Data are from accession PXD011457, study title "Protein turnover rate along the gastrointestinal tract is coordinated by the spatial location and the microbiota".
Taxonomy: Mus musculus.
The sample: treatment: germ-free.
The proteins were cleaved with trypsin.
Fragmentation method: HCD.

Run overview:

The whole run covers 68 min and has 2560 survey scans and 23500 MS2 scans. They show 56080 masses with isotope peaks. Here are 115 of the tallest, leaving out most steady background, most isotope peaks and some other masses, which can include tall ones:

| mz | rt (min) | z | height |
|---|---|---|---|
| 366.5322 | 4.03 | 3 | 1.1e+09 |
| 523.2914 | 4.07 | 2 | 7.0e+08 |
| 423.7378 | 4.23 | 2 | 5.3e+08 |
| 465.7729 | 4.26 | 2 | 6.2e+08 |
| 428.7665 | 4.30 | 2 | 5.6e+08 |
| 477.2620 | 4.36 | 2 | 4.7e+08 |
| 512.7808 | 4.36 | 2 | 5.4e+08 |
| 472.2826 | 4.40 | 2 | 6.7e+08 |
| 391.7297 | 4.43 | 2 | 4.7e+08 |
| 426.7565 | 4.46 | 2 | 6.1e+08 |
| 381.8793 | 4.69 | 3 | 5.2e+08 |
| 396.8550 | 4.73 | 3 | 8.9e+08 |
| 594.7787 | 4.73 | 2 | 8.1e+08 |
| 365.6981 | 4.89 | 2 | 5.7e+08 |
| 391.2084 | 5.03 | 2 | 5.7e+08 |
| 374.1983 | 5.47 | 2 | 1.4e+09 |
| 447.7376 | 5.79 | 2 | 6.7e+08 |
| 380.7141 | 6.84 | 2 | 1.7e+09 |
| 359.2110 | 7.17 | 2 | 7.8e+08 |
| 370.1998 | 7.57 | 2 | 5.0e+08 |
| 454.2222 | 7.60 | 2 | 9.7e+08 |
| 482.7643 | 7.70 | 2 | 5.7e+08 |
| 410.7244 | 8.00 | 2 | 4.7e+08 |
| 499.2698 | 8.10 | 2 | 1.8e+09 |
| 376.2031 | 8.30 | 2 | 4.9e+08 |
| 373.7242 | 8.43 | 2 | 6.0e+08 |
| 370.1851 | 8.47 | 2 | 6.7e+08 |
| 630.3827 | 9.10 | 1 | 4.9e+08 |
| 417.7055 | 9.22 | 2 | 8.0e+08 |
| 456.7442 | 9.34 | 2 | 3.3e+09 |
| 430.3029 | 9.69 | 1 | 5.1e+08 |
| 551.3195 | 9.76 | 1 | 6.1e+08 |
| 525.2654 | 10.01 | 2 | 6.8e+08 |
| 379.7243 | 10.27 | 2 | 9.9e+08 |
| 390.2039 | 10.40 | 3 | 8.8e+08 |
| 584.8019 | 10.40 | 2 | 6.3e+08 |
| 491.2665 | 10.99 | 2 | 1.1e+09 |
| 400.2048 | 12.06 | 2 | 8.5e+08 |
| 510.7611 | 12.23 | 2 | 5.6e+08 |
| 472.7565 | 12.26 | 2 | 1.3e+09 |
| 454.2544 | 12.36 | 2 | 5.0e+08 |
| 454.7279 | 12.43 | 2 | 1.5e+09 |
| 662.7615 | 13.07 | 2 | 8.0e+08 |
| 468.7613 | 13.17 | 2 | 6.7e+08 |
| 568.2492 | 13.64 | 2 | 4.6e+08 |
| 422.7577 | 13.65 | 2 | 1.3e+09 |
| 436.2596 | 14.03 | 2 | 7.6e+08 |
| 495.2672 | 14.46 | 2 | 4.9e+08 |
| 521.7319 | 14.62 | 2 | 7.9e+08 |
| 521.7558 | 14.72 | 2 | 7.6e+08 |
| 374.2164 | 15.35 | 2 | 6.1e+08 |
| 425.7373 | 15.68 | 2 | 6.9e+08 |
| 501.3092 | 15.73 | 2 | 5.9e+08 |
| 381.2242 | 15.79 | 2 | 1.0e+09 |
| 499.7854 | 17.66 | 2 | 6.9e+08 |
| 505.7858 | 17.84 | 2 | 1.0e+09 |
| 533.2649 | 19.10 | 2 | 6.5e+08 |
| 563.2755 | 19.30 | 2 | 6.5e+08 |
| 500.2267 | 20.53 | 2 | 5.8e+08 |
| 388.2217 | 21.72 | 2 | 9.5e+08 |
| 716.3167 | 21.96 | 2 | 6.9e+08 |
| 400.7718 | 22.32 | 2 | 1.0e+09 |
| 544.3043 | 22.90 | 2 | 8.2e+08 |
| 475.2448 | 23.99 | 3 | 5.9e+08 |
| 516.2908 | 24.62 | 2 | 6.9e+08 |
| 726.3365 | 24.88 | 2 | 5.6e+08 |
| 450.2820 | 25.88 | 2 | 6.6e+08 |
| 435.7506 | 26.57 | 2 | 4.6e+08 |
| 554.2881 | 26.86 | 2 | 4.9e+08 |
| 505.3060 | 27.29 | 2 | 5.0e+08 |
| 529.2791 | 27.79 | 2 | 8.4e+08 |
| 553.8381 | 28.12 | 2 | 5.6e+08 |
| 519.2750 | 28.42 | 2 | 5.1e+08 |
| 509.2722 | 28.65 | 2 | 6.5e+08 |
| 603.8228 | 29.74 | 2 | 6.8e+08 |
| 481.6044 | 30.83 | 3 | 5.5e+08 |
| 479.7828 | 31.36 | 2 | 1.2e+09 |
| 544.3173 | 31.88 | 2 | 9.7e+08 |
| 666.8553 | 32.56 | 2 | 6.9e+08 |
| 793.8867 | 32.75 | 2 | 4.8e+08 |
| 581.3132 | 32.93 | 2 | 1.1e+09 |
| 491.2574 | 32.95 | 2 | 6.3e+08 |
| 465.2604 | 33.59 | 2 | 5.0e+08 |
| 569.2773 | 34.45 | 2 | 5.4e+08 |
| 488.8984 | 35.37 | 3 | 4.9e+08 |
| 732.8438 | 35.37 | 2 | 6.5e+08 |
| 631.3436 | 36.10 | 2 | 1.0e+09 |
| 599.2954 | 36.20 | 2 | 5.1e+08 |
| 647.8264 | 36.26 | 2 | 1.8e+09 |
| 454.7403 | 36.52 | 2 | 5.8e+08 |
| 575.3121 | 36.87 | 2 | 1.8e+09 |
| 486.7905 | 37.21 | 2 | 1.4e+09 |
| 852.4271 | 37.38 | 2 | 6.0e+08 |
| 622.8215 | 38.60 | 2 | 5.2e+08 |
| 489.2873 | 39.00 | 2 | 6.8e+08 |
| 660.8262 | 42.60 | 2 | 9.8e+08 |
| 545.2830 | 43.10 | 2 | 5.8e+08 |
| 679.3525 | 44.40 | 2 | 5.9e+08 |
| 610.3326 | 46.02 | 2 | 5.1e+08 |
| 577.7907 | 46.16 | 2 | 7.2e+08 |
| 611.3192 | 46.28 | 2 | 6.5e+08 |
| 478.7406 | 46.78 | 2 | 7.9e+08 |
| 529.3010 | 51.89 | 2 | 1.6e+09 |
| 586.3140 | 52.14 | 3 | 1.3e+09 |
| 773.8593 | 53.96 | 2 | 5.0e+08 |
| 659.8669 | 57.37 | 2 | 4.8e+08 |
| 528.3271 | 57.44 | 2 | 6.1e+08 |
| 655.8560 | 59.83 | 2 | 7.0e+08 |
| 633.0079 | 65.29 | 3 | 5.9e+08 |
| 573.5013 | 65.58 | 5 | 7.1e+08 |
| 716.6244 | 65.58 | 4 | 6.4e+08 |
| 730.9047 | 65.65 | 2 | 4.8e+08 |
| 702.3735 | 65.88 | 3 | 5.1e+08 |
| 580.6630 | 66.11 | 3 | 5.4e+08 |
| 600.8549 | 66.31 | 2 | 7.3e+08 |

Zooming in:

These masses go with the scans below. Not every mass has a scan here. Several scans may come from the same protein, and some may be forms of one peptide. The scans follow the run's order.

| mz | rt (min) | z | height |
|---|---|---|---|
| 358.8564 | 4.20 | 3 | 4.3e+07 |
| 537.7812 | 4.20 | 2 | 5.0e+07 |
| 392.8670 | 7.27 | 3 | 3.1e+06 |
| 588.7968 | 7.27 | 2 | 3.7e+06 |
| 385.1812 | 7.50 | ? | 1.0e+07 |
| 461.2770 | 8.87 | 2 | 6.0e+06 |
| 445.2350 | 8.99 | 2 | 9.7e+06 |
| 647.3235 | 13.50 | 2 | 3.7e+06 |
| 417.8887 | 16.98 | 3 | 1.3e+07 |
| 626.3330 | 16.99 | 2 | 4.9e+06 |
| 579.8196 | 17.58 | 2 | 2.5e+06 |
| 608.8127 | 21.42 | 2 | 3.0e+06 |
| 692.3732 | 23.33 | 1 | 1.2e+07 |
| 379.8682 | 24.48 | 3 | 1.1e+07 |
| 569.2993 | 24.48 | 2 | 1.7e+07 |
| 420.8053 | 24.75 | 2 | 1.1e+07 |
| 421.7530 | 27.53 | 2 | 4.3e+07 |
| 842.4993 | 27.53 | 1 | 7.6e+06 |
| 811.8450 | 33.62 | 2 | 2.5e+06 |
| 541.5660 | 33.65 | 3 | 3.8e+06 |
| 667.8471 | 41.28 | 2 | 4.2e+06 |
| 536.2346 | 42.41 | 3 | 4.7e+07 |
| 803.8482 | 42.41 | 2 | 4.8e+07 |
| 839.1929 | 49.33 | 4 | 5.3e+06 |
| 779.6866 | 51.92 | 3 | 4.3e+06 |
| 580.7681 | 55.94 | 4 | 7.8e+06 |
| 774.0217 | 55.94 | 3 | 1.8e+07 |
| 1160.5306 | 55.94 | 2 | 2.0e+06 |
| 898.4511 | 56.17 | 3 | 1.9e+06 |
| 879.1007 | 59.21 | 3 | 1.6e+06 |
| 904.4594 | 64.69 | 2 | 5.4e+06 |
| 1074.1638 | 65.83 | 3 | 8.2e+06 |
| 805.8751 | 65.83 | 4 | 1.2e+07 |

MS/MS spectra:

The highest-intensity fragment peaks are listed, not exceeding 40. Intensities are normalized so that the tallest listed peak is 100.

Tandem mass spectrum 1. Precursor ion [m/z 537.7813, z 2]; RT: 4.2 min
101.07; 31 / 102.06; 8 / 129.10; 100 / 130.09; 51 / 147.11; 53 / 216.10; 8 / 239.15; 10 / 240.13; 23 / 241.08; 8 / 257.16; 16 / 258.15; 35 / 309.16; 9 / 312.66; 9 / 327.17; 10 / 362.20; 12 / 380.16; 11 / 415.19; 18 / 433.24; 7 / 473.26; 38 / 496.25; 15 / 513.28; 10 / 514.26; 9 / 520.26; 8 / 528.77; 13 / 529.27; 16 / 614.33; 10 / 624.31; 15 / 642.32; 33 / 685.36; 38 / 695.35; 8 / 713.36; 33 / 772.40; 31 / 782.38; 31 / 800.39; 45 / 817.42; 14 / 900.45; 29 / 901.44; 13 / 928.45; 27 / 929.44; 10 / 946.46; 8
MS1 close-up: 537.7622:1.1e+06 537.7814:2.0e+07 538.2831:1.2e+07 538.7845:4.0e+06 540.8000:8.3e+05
Peak annotations: 147.11 is y1, 362.20 is y3, 433.24 is y4, 473.26 is y8 2+, 415.19 is b3, 514.26 is b4, 642.32 is b5, 713.36 is b6, 800.39 is b7, 928.45 is b8, 129.10 is y1-H2O, 130.09 is y1-NH3, 257.16 is y2-H2O, 258.15 is y2-NH3, 241.08 is b2-H2O, 496.25 is b4-H2O, 624.31 is b5-H2O, 312.66 is b5-H2O 2+, 695.35 is b6-H2O, 782.38 is b7-H2O, 102.06 is a1, 614.33 is a5, 685.36 is a6, 772.40 is a7, 900.45 is a8, 528.77 is parent-H2O 2+, 529.27 is parent-NH3 2+, 216.10 is SQ internal, 513.28 is ERVQ internal, 101.07 is imm(Q)
Ranked matches:
* EERVQASQK: near certain

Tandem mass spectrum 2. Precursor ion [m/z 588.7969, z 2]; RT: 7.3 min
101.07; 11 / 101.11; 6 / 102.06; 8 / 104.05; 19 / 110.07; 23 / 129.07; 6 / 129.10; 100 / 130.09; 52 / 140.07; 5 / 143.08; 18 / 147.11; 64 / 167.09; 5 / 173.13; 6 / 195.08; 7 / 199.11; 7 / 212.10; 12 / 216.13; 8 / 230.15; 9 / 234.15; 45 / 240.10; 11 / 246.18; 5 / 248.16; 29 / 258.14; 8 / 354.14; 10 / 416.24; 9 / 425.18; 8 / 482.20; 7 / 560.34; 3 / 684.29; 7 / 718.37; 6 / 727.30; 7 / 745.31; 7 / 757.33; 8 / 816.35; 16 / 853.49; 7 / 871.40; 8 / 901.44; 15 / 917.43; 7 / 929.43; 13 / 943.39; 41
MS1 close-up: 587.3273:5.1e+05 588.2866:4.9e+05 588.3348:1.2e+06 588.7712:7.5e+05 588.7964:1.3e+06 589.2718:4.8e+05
Peak annotations: 147.11 is y1, 248.16 is y2, 416.24 is y7 2+, 745.31 is b6, 816.35 is b7, 929.43 is b8, 129.10 is y1-H2O, 130.09 is y1-NH3, 230.15 is y2-H2O, 727.30 is b6-H2O, 102.06 is a1, 901.44 is a8, 101.07 is imm(Q), 101.11 is imm(K)
Ranked matches:
* ETDQRDAITK: near certain

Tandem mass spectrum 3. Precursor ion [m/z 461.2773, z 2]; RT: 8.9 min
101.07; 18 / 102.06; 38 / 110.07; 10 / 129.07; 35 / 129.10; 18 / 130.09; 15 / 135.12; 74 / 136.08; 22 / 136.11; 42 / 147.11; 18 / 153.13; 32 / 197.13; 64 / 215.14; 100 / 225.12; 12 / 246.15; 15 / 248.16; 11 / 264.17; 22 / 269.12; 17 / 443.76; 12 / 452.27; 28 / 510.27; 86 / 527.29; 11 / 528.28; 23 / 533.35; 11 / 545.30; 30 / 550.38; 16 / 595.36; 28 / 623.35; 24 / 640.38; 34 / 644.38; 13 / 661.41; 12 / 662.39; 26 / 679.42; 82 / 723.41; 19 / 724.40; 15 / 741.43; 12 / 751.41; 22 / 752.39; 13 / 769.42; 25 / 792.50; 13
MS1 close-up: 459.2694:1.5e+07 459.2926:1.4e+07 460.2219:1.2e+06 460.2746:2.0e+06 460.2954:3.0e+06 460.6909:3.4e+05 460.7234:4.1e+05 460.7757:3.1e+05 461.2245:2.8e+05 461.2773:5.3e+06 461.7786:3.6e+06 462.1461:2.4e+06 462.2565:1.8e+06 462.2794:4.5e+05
Peak annotations: 147.11 is y1, 679.42 is y5, 792.50 is y6, 129.10 is y1-H2O, 130.09 is y1-NH3, 662.39 is y5-NH3, 225.12 is b2-H2O, 102.06 is a1, 215.14 is a2, 452.27 is parent-H2O 2+, 101.07 is imm(Q), 136.08 is imm(Y)
Ranked matches:
* ELQKYIK: toss-up
* ELRFKTK: long shot

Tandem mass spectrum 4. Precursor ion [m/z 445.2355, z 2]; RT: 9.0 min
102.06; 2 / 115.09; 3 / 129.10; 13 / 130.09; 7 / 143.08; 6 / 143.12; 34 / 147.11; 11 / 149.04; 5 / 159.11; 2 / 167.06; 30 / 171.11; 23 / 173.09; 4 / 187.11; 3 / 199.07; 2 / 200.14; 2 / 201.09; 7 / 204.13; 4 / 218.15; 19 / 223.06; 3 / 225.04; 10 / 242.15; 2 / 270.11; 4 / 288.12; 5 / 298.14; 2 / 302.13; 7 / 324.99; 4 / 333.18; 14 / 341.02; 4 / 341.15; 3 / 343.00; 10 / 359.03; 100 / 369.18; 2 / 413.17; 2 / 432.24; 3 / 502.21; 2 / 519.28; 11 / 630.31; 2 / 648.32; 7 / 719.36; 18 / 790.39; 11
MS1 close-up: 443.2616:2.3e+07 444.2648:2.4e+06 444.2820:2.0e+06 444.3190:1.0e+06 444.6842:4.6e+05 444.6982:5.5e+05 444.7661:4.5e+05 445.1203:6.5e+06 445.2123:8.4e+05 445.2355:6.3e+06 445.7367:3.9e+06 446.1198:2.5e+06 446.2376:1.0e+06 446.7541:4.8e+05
Peak annotations: 147.11 is y1, 218.15 is y2, 333.18 is y3, 432.24 is y4, 519.28 is y5, 648.32 is y6, 719.36 is y7, 790.39 is y8, 171.11 is b2, 242.15 is b3, 129.10 is y1-H2O, 130.09 is y1-NH3, 200.14 is y2-H2O, 630.31 is y6-H2O, 143.12 is a2, 115.09 is AA-CO internal, 143.08 is AA internal, 159.11 is SV-CO internal, 173.09 is AE-CO internal, 187.11 is SV internal, 201.09 is AE internal, 270.11 is AES-H2O internal, 288.12 is AES internal, 302.13 is SVD internal, 102.06 is imm(E)
Ranked matches:
* VAAESVDAK: near certain

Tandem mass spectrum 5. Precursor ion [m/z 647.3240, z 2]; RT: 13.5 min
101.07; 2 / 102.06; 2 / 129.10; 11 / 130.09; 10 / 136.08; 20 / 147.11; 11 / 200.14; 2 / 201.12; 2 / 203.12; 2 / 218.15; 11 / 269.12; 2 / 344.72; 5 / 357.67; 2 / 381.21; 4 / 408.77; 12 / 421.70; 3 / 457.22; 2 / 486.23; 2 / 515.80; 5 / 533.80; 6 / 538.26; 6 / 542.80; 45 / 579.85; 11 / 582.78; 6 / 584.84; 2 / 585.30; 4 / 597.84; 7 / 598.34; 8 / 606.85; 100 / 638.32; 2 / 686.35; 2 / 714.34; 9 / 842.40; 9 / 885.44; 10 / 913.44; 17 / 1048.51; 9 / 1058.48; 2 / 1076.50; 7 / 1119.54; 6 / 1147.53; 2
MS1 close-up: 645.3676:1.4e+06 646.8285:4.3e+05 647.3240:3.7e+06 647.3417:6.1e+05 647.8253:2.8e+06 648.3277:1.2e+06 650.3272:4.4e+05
Peak annotations: 147.11 is y1, 218.15 is y2, 381.21 is y3, 486.23 is b4, 585.30 is b5, 714.34 is b6, 357.67 is b6 2+, 842.40 is b7, 421.70 is b7 2+, 913.44 is b8, 457.22 is b8 2+, 1076.50 is b9, 1147.53 is b10, 129.10 is y1-H2O, 130.09 is y1-NH3, 200.14 is y2-H2O, 201.12 is y2-NH3, 269.12 is b2-NH3, 102.06 is a1, 686.35 is a6, 885.44 is a8, 1048.51 is a9, 1119.54 is a10, 638.32 is parent-H2O 2+, 101.07 is imm(Q), 136.08 is imm(Y)
Ranked matches:
* ERAEVEQAYAK: near certain

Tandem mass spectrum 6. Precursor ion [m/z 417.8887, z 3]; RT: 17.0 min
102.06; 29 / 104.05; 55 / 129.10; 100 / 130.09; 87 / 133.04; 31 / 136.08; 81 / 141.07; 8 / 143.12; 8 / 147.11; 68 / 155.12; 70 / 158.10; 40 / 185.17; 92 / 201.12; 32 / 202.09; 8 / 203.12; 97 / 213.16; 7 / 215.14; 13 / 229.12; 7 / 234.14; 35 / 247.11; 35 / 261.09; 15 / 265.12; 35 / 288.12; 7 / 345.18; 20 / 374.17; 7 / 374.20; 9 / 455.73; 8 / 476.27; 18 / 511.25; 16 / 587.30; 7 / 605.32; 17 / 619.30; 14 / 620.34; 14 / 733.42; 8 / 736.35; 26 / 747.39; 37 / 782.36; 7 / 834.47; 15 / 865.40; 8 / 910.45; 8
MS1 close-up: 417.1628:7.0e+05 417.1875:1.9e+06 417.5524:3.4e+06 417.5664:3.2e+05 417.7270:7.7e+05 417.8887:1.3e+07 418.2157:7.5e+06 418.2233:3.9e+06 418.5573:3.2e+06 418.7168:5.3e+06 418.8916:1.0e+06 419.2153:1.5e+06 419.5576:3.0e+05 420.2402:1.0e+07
Peak annotations: 147.11 is y1, 747.39 is y6, 374.20 is y6 2+, 910.45 is y7, 455.73 is y7 2+, 213.16 is b2, 129.10 is y1-H2O, 130.09 is y1-NH3, 511.25 is y8-H2O 2+, 185.17 is a2, 102.06 is imm(E), 133.04 is imm(C(cam)), 136.08 is imm(Y)
Ranked matches:
* LVEYC(cam)QRGVK: very likely

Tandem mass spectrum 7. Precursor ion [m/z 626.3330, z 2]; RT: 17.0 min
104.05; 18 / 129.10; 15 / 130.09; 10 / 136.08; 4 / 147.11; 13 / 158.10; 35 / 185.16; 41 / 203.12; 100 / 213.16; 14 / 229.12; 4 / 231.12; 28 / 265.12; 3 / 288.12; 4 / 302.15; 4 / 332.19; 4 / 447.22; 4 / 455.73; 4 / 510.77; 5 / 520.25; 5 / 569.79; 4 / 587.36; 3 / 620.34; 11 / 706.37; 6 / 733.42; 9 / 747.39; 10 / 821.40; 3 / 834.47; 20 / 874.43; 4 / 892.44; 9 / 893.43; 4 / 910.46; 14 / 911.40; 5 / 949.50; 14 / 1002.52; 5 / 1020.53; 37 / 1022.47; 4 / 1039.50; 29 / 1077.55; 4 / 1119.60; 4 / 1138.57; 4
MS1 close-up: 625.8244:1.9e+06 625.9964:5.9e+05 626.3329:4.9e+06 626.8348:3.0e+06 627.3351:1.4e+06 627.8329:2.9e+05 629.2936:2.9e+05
The same neutral mass as scan 6, in a different charge state and at about the same time. Recurring here: that scan's b2, y1, y6, y7 and y7 2+.
Peak annotations: 147.11 is y1, 587.36 is y5, 747.39 is y6, 910.46 is y7, 455.73 is y7 2+, 1039.50 is y8, 520.25 is y8 2+, 1138.57 is y9, 569.79 is y9 2+, 213.16 is b2, 129.10 is y1-H2O, 130.09 is y1-NH3, 893.43 is y7-NH3, 447.22 is y7-NH3 2+, 1022.47 is y8-NH3, 185.16 is a2, 136.08 is imm(Y)
Ranked matches:
* LVEYC(cam)QRGVK: very likely

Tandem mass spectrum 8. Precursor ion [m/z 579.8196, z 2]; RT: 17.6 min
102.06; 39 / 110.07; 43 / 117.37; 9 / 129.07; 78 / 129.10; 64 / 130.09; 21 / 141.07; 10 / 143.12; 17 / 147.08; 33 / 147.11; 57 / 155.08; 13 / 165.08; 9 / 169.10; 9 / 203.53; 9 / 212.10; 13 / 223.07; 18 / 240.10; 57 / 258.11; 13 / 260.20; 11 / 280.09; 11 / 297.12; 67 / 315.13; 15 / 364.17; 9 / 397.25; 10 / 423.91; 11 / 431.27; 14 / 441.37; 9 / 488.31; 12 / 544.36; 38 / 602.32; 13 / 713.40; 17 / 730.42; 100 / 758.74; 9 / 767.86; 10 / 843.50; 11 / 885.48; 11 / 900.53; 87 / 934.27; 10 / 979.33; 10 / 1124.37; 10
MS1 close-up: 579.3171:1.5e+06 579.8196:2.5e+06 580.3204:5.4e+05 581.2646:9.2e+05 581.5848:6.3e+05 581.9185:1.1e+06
Peak annotations: 147.11 is y1, 431.27 is y3, 544.36 is y4, 730.42 is y6, 843.50 is y7, 900.53 is y8, 258.11 is b2, 315.13 is b3, 129.10 is y1-H2O, 130.09 is y1-NH3, 713.40 is y6-NH3, 240.10 is b2-H2O, 297.12 is b3-H2O, 102.06 is a1
Ranked matches:
* EQGLGELRQK selected as M+1: near certain

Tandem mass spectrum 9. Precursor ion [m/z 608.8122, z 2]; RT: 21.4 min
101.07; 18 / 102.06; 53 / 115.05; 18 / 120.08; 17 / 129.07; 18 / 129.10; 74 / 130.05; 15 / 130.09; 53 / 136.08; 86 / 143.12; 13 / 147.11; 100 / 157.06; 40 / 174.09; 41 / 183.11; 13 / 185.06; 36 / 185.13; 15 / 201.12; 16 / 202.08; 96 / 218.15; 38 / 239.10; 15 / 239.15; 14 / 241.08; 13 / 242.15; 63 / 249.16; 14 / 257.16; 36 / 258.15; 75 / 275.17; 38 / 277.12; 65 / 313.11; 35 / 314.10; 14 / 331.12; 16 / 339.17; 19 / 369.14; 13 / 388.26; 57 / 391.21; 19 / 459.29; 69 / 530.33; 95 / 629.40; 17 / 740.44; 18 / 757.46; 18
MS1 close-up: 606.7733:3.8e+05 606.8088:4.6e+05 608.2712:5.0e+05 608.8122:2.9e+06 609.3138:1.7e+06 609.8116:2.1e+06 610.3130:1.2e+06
Peak annotations: 147.11 is y1, 275.17 is y2, 388.26 is y3, 459.29 is y4, 530.33 is y5, 629.40 is y6, 757.46 is y7, 202.08 is b2, 331.12 is b3, 129.10 is y1-H2O, 130.09 is y1-NH3, 257.16 is y2-H2O, 258.15 is y2-NH3, 740.44 is y7-NH3, 185.06 is b2-NH3, 313.11 is b3-H2O, 314.10 is b3-NH3, 174.09 is a2, 185.13 is AL internal, 242.15 is LQ internal, 101.07 is imm(Q), 102.06 is imm(E)
Ranked matches:
* NSEEQVAALQK: near certain

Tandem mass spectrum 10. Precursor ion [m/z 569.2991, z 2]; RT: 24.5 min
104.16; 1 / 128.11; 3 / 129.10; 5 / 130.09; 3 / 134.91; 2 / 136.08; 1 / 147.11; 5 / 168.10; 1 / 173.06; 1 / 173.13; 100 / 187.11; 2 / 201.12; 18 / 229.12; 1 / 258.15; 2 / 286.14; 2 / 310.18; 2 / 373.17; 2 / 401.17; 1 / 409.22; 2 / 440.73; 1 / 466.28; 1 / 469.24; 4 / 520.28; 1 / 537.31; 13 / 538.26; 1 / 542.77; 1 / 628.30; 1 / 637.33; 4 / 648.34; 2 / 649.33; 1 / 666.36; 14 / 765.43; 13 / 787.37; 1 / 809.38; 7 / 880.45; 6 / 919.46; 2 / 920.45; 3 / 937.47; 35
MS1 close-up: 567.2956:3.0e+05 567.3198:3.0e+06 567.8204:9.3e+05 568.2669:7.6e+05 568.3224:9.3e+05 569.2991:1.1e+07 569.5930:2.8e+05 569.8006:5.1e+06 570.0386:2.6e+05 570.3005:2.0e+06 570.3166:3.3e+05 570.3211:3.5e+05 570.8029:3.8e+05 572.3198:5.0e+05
Peak annotations: 147.11 is y1, 310.18 is y2, 466.28 is y3, 537.31 is y4, 666.36 is y5, 765.43 is y6, 880.45 is y7, 440.73 is y7 2+, 937.47 is y8, 469.24 is y8 2+, 201.12 is b2, 258.15 is b3, 373.17 is b4, 129.10 is y1-H2O, 130.09 is y1-NH3, 520.28 is y4-NH3, 648.34 is y5-H2O, 649.33 is y5-NH3, 919.46 is y8-H2O, 920.45 is y8-NH3, 173.13 is a2, 173.06 is GD internal, 229.12 is VE internal, 286.14 is LGD internal, 401.17 is GDVE internal, 136.08 is imm(Y)
Ranked matches:
* SLGDVEARYK: near certain

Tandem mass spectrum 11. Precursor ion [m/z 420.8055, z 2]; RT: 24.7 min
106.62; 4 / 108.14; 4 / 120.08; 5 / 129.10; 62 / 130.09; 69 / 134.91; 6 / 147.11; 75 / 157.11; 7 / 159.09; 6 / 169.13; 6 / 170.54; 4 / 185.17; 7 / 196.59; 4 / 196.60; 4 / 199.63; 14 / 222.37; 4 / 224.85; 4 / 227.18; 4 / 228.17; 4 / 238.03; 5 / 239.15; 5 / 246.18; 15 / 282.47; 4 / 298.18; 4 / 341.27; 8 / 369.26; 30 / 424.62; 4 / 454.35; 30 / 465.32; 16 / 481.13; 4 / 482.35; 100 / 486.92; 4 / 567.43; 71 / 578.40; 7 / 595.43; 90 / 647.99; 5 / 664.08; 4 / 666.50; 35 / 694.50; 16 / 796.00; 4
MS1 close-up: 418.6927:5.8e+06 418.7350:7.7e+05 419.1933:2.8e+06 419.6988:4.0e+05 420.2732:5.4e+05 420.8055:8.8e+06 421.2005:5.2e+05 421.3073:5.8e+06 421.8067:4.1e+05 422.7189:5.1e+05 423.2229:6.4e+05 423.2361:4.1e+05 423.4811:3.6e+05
Peak annotations: 147.11 is y1, 246.18 is y2, 369.26 is b3, 482.35 is b4, 595.43 is b5, 694.50 is b6, 129.10 is y1-H2O, 130.09 is y1-NH3, 228.17 is y2-H2O, 239.15 is b2-NH3, 465.32 is b4-NH3, 578.40 is b5-NH3, 341.27 is a3, 454.35 is a4, 567.43 is a5, 666.50 is a6, 227.18 is IL internal
Ranked matches:
* RVILLVK: toss-up

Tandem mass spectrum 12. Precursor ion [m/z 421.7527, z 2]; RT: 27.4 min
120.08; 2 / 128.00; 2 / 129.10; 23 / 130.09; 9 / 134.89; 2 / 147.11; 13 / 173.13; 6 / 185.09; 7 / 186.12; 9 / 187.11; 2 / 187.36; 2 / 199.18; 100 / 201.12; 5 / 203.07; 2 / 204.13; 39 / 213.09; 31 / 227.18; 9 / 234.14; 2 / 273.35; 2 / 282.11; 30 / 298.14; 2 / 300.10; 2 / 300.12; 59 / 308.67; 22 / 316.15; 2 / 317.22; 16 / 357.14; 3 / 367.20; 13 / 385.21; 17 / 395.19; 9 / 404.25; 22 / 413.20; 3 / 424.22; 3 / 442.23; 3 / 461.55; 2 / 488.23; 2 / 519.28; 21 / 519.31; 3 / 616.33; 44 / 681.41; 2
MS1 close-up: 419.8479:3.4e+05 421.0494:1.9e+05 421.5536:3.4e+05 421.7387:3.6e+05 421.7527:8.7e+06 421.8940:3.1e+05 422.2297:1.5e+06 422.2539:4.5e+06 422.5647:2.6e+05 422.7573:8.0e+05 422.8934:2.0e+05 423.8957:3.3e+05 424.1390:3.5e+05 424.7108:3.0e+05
Peak annotations: 147.11 is y1, 204.13 is y2, 317.22 is y3, 404.25 is y4, 519.28 is y5, 616.33 is y6, 308.67 is y6 2+, 227.18 is b2, 129.10 is y1-H2O, 130.09 is y1-NH3, 186.12 is y2-H2O, 187.11 is y2-NH3, 199.18 is a2, 173.13 is SI-CO internal, 185.09 is PD-CO internal, 201.12 is SI internal, 203.07 is DS internal, 213.09 is PD internal, 282.11 is PDS-H2O internal, 298.14 is DSI-H2O internal, 300.12 is PDS internal, 316.15 is DSI internal, 413.20 is IPDS internal
Ranked matches:
* LIPDSIGK: near certain

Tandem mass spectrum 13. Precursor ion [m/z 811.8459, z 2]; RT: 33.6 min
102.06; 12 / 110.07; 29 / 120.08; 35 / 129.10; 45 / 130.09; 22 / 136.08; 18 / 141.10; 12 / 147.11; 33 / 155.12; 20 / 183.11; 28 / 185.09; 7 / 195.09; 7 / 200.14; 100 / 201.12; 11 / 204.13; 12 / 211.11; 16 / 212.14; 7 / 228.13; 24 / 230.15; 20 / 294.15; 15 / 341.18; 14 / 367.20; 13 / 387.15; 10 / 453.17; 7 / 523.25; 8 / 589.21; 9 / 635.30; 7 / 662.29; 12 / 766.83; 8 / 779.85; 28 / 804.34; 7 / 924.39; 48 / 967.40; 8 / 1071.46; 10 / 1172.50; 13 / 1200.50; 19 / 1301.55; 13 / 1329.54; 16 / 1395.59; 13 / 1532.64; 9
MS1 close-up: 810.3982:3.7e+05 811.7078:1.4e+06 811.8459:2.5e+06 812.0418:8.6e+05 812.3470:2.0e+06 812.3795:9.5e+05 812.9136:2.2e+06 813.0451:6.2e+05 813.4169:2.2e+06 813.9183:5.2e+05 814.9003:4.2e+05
Peak annotations: 147.11 is y1, 294.15 is y2, 662.29 is b6, 924.39 is b8, 1071.46 is b9, 1200.50 is b10, 1329.54 is b11, 129.10 is y1-H2O, 130.09 is y1-NH3, 230.15 is y2-CH4SO, 635.30 is y5-CH4SO, 1172.50 is a10, 1301.55 is a11, 779.85 is parent-CH4SO 2+, 102.06 is imm(E), 120.08 is imm(F)
Ranked matches:
* RMTGSEFDFEEM(ox)K: near certain

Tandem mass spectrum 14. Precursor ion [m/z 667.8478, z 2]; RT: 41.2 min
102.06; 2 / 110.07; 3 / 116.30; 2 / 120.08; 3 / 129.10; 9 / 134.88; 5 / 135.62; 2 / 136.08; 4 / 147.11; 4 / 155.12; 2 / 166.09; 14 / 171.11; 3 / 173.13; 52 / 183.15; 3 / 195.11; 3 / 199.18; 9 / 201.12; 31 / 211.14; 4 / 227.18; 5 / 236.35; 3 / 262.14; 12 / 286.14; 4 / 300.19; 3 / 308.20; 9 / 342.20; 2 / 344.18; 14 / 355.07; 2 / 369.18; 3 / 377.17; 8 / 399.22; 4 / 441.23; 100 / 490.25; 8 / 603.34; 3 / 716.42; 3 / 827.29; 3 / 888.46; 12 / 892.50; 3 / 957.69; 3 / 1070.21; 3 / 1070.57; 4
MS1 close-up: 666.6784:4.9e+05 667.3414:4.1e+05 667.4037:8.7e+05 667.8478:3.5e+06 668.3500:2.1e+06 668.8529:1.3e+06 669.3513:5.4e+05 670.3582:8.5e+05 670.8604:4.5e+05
Peak annotations: 147.11 is y1, 262.14 is y2, 377.17 is y3, 490.25 is y4, 603.34 is y5, 716.42 is y6, 888.46 is y8, 201.12 is b2, 300.19 is b3, 129.10 is y1-H2O, 1070.57 is y10-CH4SO, 173.13 is a2, 286.14 is GDL internal, 342.20 is DLL internal, 399.22 is GDLL internal
Ranked matches:
* TVVM(ox)GDLLIDDK: near certain

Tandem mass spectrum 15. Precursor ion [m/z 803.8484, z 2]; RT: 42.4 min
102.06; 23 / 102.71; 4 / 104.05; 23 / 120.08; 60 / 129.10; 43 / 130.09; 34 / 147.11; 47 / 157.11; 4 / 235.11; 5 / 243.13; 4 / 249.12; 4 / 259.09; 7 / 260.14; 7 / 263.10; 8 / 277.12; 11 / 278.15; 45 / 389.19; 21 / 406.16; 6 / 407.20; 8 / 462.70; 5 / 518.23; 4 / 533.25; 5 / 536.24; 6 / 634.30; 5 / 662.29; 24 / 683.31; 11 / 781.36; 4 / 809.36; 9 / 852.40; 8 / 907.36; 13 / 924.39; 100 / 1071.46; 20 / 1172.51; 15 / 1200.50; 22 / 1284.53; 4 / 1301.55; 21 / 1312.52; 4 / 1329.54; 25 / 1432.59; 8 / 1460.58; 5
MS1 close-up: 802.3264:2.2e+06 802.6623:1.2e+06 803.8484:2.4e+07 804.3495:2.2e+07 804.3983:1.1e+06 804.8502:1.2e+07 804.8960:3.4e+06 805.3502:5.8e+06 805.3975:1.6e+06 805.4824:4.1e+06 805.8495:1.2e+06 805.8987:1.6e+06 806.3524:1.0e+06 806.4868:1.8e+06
Compared with scan 13, the neutral mass is about 16.00 Da lighter. Shared peaks include that scan's b6, b8, b9, b10, b11 and y1. Shifted by that mass: scan 13's y2 to 278.15.
Peak annotations: 147.11 is y1, 278.15 is y2, 407.20 is y3, 536.24 is y4, 683.31 is y5, 533.25 is b5, 662.29 is b6, 809.36 is b7, 924.39 is b8, 462.70 is b8 2+, 1071.46 is b9, 1200.50 is b10, 1329.54 is b11, 1460.58 is b12, 129.10 is y1-H2O, 130.09 is y1-NH3, 260.14 is y2-H2O, 389.19 is y3-H2O, 518.23 is y4-H2O, 1301.55 is y11-H2O, 1432.59 is y12-H2O, 907.36 is b8-NH3, 1312.52 is b11-NH3, 634.30 is a6, 781.36 is a7, 1172.51 is a10, 235.11 is FD-CO internal, 249.12 is EF-CO internal, 259.09 is EE internal, 263.10 is FD internal, 277.12 is EF internal, 406.16 is FEE internal, 102.06 is imm(E), 104.05 is imm(M), 120.08 is imm(F)
Ranked matches:
* RMTGSEFDFEEMK: near certain

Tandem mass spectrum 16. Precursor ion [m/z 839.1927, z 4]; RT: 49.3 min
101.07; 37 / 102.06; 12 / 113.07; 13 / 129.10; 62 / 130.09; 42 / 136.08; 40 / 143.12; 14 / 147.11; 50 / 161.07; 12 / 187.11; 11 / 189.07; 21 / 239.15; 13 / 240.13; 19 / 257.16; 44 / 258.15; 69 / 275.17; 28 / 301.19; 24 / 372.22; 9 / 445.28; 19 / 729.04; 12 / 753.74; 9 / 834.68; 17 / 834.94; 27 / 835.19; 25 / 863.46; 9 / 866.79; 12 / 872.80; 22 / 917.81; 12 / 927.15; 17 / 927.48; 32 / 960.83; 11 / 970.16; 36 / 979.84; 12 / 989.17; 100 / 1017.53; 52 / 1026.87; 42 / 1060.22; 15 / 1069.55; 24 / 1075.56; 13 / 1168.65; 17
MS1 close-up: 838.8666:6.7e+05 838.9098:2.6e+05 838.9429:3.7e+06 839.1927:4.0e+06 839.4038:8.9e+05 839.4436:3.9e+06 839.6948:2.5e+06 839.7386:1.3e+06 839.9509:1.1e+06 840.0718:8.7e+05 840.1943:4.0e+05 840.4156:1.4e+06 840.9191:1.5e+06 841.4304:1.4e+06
Peak annotations: 147.11 is y1, 275.17 is y2, 445.28 is y4, 729.04 is y20 3+, 189.07 is b2, 1168.65 is b11, 872.80 is b25 3+, 927.15 is b26 3+, 970.16 is b27 3+, 989.17 is b28 3+, 1026.87 is b29 3+, 1069.55 is b30 3+, 129.10 is y1-H2O, 130.09 is y1-NH3, 257.16 is y2-H2O, 258.15 is y2-NH3, 161.07 is a2, 834.68 is parent-NH3 4+, 101.07 is imm(Q), 102.06 is imm(E), 136.08 is imm(Y), 834.94 is parent-NH3 4+ 13C, 835.19 is parent-NH3 4+ 13C2, 927.48 is b26 3+ 13C
Ranked matches:
* GMVQAVRLIAEGTAPRRPQPEEGATYEGIQK selected as M+1: very likely

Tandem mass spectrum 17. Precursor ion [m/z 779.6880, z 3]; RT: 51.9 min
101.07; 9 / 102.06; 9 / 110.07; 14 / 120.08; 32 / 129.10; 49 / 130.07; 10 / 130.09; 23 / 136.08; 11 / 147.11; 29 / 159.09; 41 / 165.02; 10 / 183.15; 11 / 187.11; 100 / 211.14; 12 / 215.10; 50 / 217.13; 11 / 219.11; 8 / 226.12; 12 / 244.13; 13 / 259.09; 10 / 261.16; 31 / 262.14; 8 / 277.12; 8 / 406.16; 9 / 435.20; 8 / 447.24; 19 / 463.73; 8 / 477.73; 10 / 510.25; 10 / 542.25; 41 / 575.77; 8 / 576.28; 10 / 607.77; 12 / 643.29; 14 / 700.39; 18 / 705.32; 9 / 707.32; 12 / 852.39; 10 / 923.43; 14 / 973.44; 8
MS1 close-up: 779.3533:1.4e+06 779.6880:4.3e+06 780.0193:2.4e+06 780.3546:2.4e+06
Peak annotations: 147.11 is y1, 261.16 is y2, 447.24 is y3, 576.28 is y4, 705.32 is y5, 852.39 is y6, 923.43 is y7, 215.10 is b2, 477.73 is b8 2+, 542.25 is b9 2+, 607.77 is b10 2+, 643.29 is b11 2+, 707.32 is b12 2+, 129.10 is y1-H2O, 130.09 is y1-NH3, 244.13 is y2-NH3, 187.11 is a2, 219.11 is AF internal, 259.09 is EE internal, 277.12 is FE internal, 406.16 is FEE internal, 101.07 is imm(Q), 102.06 is imm(E), 110.07 is imm(H), 120.08 is imm(F), 159.09 is imm(W)
Ranked matches:
* DVLGM(ox)RHEEMAQAFEEWNK selected as M+1: near certain

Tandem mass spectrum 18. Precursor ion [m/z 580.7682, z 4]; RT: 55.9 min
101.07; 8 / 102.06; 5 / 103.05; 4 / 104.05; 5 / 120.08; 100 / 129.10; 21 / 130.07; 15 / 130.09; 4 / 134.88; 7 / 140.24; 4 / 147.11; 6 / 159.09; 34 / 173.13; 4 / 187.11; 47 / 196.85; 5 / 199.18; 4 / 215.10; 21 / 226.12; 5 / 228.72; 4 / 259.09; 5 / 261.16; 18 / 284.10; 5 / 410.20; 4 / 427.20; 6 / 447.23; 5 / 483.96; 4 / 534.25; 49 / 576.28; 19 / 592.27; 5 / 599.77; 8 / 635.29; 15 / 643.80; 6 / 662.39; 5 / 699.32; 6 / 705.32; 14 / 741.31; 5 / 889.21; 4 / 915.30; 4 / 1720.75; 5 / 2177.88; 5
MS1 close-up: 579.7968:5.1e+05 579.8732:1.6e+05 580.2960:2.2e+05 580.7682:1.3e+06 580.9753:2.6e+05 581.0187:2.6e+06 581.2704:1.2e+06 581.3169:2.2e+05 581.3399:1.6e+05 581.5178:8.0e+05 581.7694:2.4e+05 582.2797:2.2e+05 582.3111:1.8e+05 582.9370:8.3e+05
Peak annotations: 147.11 is y1, 261.16 is y2, 447.23 is y3, 576.28 is y4, 705.32 is y5, 215.10 is b2, 534.25 is b9 2+, 599.77 is b10 2+, 635.29 is b11 2+, 699.32 is b12 2+, 129.10 is y1-H2O, 130.09 is y1-NH3, 187.11 is a2, 259.09 is EE internal, 101.07 is imm(Q), 102.06 is imm(E), 104.05 is imm(M), 120.08 is imm(F), 159.09 is imm(W)
Ranked matches:
* DVLGMRHEEMAQAFEEWNK: near certain

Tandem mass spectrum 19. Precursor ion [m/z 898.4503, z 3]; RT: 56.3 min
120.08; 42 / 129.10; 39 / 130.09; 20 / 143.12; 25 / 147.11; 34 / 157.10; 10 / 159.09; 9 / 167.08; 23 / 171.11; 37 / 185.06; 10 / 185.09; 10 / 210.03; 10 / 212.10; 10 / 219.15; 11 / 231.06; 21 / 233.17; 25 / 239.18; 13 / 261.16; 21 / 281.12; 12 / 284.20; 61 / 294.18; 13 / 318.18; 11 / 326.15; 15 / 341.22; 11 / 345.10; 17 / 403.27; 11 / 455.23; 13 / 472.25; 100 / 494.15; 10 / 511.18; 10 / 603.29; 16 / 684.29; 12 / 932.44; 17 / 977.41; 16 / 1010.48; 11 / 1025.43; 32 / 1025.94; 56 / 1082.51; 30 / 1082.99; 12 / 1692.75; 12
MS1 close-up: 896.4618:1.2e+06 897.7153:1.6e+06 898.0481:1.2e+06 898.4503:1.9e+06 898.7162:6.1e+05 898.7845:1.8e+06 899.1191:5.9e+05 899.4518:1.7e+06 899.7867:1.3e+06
Peak annotations: 147.11 is y1, 261.16 is y2, 318.18 is y3, 472.25 is y5, 603.29 is y6, 932.44 is y19 2+, 1010.48 is y21 2+, 1082.51 is y23 2+, 171.11 is b2, 284.20 is b3, 129.10 is y1-H2O, 130.09 is y1-NH3, 455.23 is y5-NH3, 143.12 is a2, 157.10 is VG internal, 167.08 is PS-H2O internal, 185.09 is PS internal, 212.10 is PGG internal, 326.15 is PGGN internal, 120.08 is imm(F)
Ranked matches:
* GILFVGSGVSGGEEGARYGPSLMPGGNK: very likely

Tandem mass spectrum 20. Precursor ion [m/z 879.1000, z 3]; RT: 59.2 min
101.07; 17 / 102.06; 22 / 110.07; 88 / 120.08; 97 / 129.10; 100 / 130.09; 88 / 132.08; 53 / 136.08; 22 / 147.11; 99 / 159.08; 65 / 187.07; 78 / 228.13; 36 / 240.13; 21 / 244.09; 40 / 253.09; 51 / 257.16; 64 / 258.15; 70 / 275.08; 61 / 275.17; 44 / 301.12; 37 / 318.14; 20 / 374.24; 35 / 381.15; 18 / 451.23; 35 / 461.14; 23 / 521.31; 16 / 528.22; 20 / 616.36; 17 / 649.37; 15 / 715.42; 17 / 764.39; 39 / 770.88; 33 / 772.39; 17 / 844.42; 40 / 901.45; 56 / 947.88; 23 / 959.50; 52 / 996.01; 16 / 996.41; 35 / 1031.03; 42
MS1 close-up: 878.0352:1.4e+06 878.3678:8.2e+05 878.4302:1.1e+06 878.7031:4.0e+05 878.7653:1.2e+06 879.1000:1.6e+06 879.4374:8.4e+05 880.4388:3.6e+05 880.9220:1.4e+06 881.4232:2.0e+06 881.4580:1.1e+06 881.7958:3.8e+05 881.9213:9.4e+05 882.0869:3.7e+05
Peak annotations: 147.11 is y1, 275.17 is y2, 374.24 is y3, 521.31 is y4, 649.37 is y5, 764.39 is y6, 901.45 is y7, 451.23 is y7 2+, 959.50 is y16 2+, 187.07 is b2, 301.12 is b3, 461.14 is b4, 129.10 is y1-H2O, 130.09 is y1-NH3, 257.16 is y2-H2O, 258.15 is y2-NH3, 844.42 is y14-NH3 2+, 159.08 is a2, 228.13 is VQ internal, 244.09 is EN internal, 253.09 is HD internal, 275.08 is NC(cam) internal, 381.15 is HDQ internal, 528.22 is HDQF internal, 101.07 is imm(Q), 102.06 is imm(E), 110.07 is imm(H), 120.08 is imm(F)
Ranked matches:
* GENC(cam)IAAGRLFVEDSIHDQFVQK selected as M+2: near certain

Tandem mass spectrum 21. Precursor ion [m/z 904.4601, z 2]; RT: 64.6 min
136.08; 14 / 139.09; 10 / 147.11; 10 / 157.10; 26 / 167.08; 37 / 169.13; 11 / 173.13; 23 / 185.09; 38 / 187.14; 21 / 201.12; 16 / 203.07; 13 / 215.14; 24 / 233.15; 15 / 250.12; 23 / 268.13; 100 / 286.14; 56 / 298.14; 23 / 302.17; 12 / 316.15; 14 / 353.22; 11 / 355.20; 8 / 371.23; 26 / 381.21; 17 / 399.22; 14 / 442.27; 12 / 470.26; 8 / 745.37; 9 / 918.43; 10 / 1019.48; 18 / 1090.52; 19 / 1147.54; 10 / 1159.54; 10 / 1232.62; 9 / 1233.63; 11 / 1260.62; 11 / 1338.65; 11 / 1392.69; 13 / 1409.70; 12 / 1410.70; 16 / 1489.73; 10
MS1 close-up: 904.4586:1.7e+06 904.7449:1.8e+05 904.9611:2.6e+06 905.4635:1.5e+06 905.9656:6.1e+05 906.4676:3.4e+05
Peak annotations: 233.15 is y2, 1338.65 is y12, 1409.70 is y13, 185.09 is b2, 286.14 is b3, 399.22 is b4, 470.26 is b5, 1147.54 is b11, 1260.62 is b12, 215.14 is y2-H2O, 302.17 is y3-H2O, 167.08 is b2-H2O, 268.13 is b3-H2O, 381.21 is b4-H2O, 157.10 is a2, 371.23 is a4, 442.27 is a5, 173.13 is SL-CO internal, 201.12 is SL internal, 203.07 is DS internal, 298.14 is DSL-H2O internal, 316.15 is DSL internal, 1410.70 is y13 13C
Ranked matches:
* PSTIATSMRDSLIDSLT: very likely

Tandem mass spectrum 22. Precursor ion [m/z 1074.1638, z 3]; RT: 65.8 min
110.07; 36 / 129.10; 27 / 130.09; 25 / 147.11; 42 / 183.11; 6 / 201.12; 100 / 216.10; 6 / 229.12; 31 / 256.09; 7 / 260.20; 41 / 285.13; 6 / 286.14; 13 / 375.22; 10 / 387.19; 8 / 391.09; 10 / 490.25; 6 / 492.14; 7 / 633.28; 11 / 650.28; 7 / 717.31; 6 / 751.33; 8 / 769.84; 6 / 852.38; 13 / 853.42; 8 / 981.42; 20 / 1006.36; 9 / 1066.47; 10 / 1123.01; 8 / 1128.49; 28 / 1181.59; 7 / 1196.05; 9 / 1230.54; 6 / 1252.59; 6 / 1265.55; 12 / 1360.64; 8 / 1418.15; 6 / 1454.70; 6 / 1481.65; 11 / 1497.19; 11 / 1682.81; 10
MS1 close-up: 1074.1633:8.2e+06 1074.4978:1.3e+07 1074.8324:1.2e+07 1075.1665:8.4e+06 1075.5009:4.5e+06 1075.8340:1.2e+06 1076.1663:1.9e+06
Peak annotations: 147.11 is y1, 260.20 is y2, 375.22 is y3, 490.25 is y4, 650.28 is y5, 751.33 is y6, 852.38 is y7, 981.42 is y8, 1128.49 is y9, 1265.55 is y10, 633.28 is y10 2+, 769.84 is y13 2+, 1196.05 is y20 2+, 1252.59 is y21 2+, 229.12 is b2, 286.14 is b3, 387.19 is b4, 717.31 is b7, 1682.81 is b15, 129.10 is y1-H2O, 130.09 is y1-NH3, 201.12 is a2, 216.10 is SQ internal, 285.13 is HF internal, 391.09 is C(cam)DD internal, 492.14 is TC(cam)DD internal, 110.07 is imm(H)
Ranked matches:
* DLGTDSQIFISRAYDATTHFETTC(cam)DDIK: near certain

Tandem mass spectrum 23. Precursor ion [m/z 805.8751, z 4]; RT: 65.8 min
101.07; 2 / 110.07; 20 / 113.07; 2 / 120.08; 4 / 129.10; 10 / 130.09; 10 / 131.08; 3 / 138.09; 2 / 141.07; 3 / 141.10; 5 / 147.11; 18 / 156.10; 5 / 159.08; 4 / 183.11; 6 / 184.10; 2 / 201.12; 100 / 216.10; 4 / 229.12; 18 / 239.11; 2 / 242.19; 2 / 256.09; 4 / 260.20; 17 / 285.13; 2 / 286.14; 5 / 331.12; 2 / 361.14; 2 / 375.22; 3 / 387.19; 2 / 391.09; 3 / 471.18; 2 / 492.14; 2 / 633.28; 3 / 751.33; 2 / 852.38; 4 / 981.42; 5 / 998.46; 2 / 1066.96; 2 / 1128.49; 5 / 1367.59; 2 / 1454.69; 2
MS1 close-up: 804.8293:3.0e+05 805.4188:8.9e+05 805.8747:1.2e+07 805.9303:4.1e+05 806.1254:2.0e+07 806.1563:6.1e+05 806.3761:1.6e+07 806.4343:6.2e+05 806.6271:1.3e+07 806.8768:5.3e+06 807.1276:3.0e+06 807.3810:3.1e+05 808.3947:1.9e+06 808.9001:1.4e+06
The same neutral mass as scan 22, at another charge and at about the same time. Shared peaks include that scan's y1, y2, y3, y6, y7, y8, y9 and y10 2+.
Peak annotations: 147.11 is y1, 260.20 is y2, 375.22 is y3, 751.33 is y6, 852.38 is y7, 981.42 is y8, 1128.49 is y9, 633.28 is y10 2+, 229.12 is b2, 286.14 is b3, 387.19 is b4, 129.10 is y1-H2O, 130.09 is y1-NH3, 242.19 is y2-H2O, 201.12 is a2, 131.08 is GT-CO internal, 141.07 is GT-H2O internal, 159.08 is GT internal, 216.10 is SQ internal, 239.11 is TH internal, 285.13 is HF internal, 331.12 is DSQ internal, 361.14 is GTDS internal, 391.09 is C(cam)DD internal, 492.14 is TC(cam)DD internal, 101.07 is imm(Q), 110.07 is imm(H), 120.08 is imm(F)
Ranked matches:
* DLGTDSQIFISRAYDATTHFETTC(cam)DDIK: very likely

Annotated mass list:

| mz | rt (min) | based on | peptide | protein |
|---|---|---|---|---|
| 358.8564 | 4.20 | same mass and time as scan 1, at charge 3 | EERVQASQK | Pgd |
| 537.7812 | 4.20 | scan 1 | EERVQASQK | Pgd |
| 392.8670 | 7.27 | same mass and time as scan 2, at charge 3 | ETDQRDAITK | Fnbp1 |
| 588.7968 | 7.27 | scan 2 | ETDQRDAITK | Fnbp1 |
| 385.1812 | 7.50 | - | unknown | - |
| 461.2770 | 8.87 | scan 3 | ELQKYIK (only a guess) | - |
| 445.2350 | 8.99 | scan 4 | VAAESVDAK | Trip10 |
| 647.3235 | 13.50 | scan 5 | ERAEVEQAYAK | Trip10 |
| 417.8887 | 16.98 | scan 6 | LVEYC(cam)QRGVK | Aldh1l1 |
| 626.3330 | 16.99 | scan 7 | LVEYC(cam)QRGVK | Aldh1l1 |
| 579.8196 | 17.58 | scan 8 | EQGLGELRQK selected as M+1 | Golga4 |
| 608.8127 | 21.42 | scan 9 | NSEEQVAALQK | Golga4 |
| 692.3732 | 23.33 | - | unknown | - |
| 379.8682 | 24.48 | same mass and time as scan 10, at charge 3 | SLGDVEARYK | Krt18 (or a close relative) |
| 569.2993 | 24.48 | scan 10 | SLGDVEARYK | Krt18 (or a close relative) |
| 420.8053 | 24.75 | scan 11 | RVILLVK (uncertain) | Pgd, if the peptide is right |
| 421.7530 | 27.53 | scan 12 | LIPDSIGK | Rps3a |
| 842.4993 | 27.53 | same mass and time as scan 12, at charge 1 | LIPDSIGK | Rps3a |
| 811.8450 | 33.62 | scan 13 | RMTGSEFDFEEM(ox)K | Gdi2 |
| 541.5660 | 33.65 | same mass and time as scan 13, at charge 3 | RMTGSEFDFEEM(ox)K | Gdi2 |
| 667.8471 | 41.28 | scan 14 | TVVM(ox)GDLLIDDK | Nt5c |
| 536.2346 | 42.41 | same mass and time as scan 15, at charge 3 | RMTGSEFDFEEMK | Gdi2 |
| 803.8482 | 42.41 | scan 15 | RMTGSEFDFEEMK | Gdi2 |
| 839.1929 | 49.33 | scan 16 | GMVQAVRLIAEGTAPRRPQPEEGATYEGIQK selected as M+1 | Aldh1l1 |
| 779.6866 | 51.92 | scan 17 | DVLGM(ox)RHEEMAQAFEEWNK selected as M+1 | Pgd |
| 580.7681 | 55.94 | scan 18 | DVLGMRHEEMAQAFEEWNK | Pgd |
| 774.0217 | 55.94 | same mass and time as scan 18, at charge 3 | DVLGMRHEEMAQAFEEWNK | Pgd |
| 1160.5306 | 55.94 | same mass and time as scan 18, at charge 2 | DVLGMRHEEMAQAFEEWNK | Pgd |
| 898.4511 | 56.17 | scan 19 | GILFVGSGVSGGEEGARYGPSLMPGGNK | Pgd |
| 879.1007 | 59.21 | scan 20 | GENC(cam)IAAGRLFVEDSIHDQFVQK selected as M+2 | Aldh1l1 |
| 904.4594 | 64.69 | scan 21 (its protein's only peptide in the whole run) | PSTIATSMRDSLIDSLT | Eif6 (rests on one peptide) |
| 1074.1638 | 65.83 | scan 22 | DLGTDSQIFISRAYDATTHFETTC(cam)DDIK | Gdi2 |
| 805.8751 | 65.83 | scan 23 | DLGTDSQIFISRAYDATTHFETTC(cam)DDIK | Gdi2 |

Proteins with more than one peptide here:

- Scans 1, 17, 18 and 19: 3 peptides of 6-phosphogluconate dehydrogenase, decarboxylating (Pgd, Q9DCD0). These scans cover residues 120-147, 207-225 and 295-303 of its 483 residues. Scan 11 may belong here too.
- Scans 4 and 5: 2 peptides of Cdc42-interacting protein 4 (Trip10, Q8CJ53). These scans cover residues 34-44 and 254-262 of its 603 residues.
- Scans 6, 7, 16 and 20: 3 peptides of Cytosolic 10-formyltetrahydrofolate dehydrogenase (Aldh1l1, Q8R0Y6). These scans cover residues 175-205, 704-726 and 758-767 of its 902 residues.
- Scans 8 and 9: 2 peptides of Golgin subfamily A member 4 (Golga4, Q91VW5). These scans cover residues 493-503 and 1085-1094 of its 2238 residues.
- Scans 13, 15, 22 and 23: 2 peptides of Rab GDP dissociation inhibitor beta (Gdi2, Q61598). These scans cover residues 391-418 and 423-435 of its 445 residues.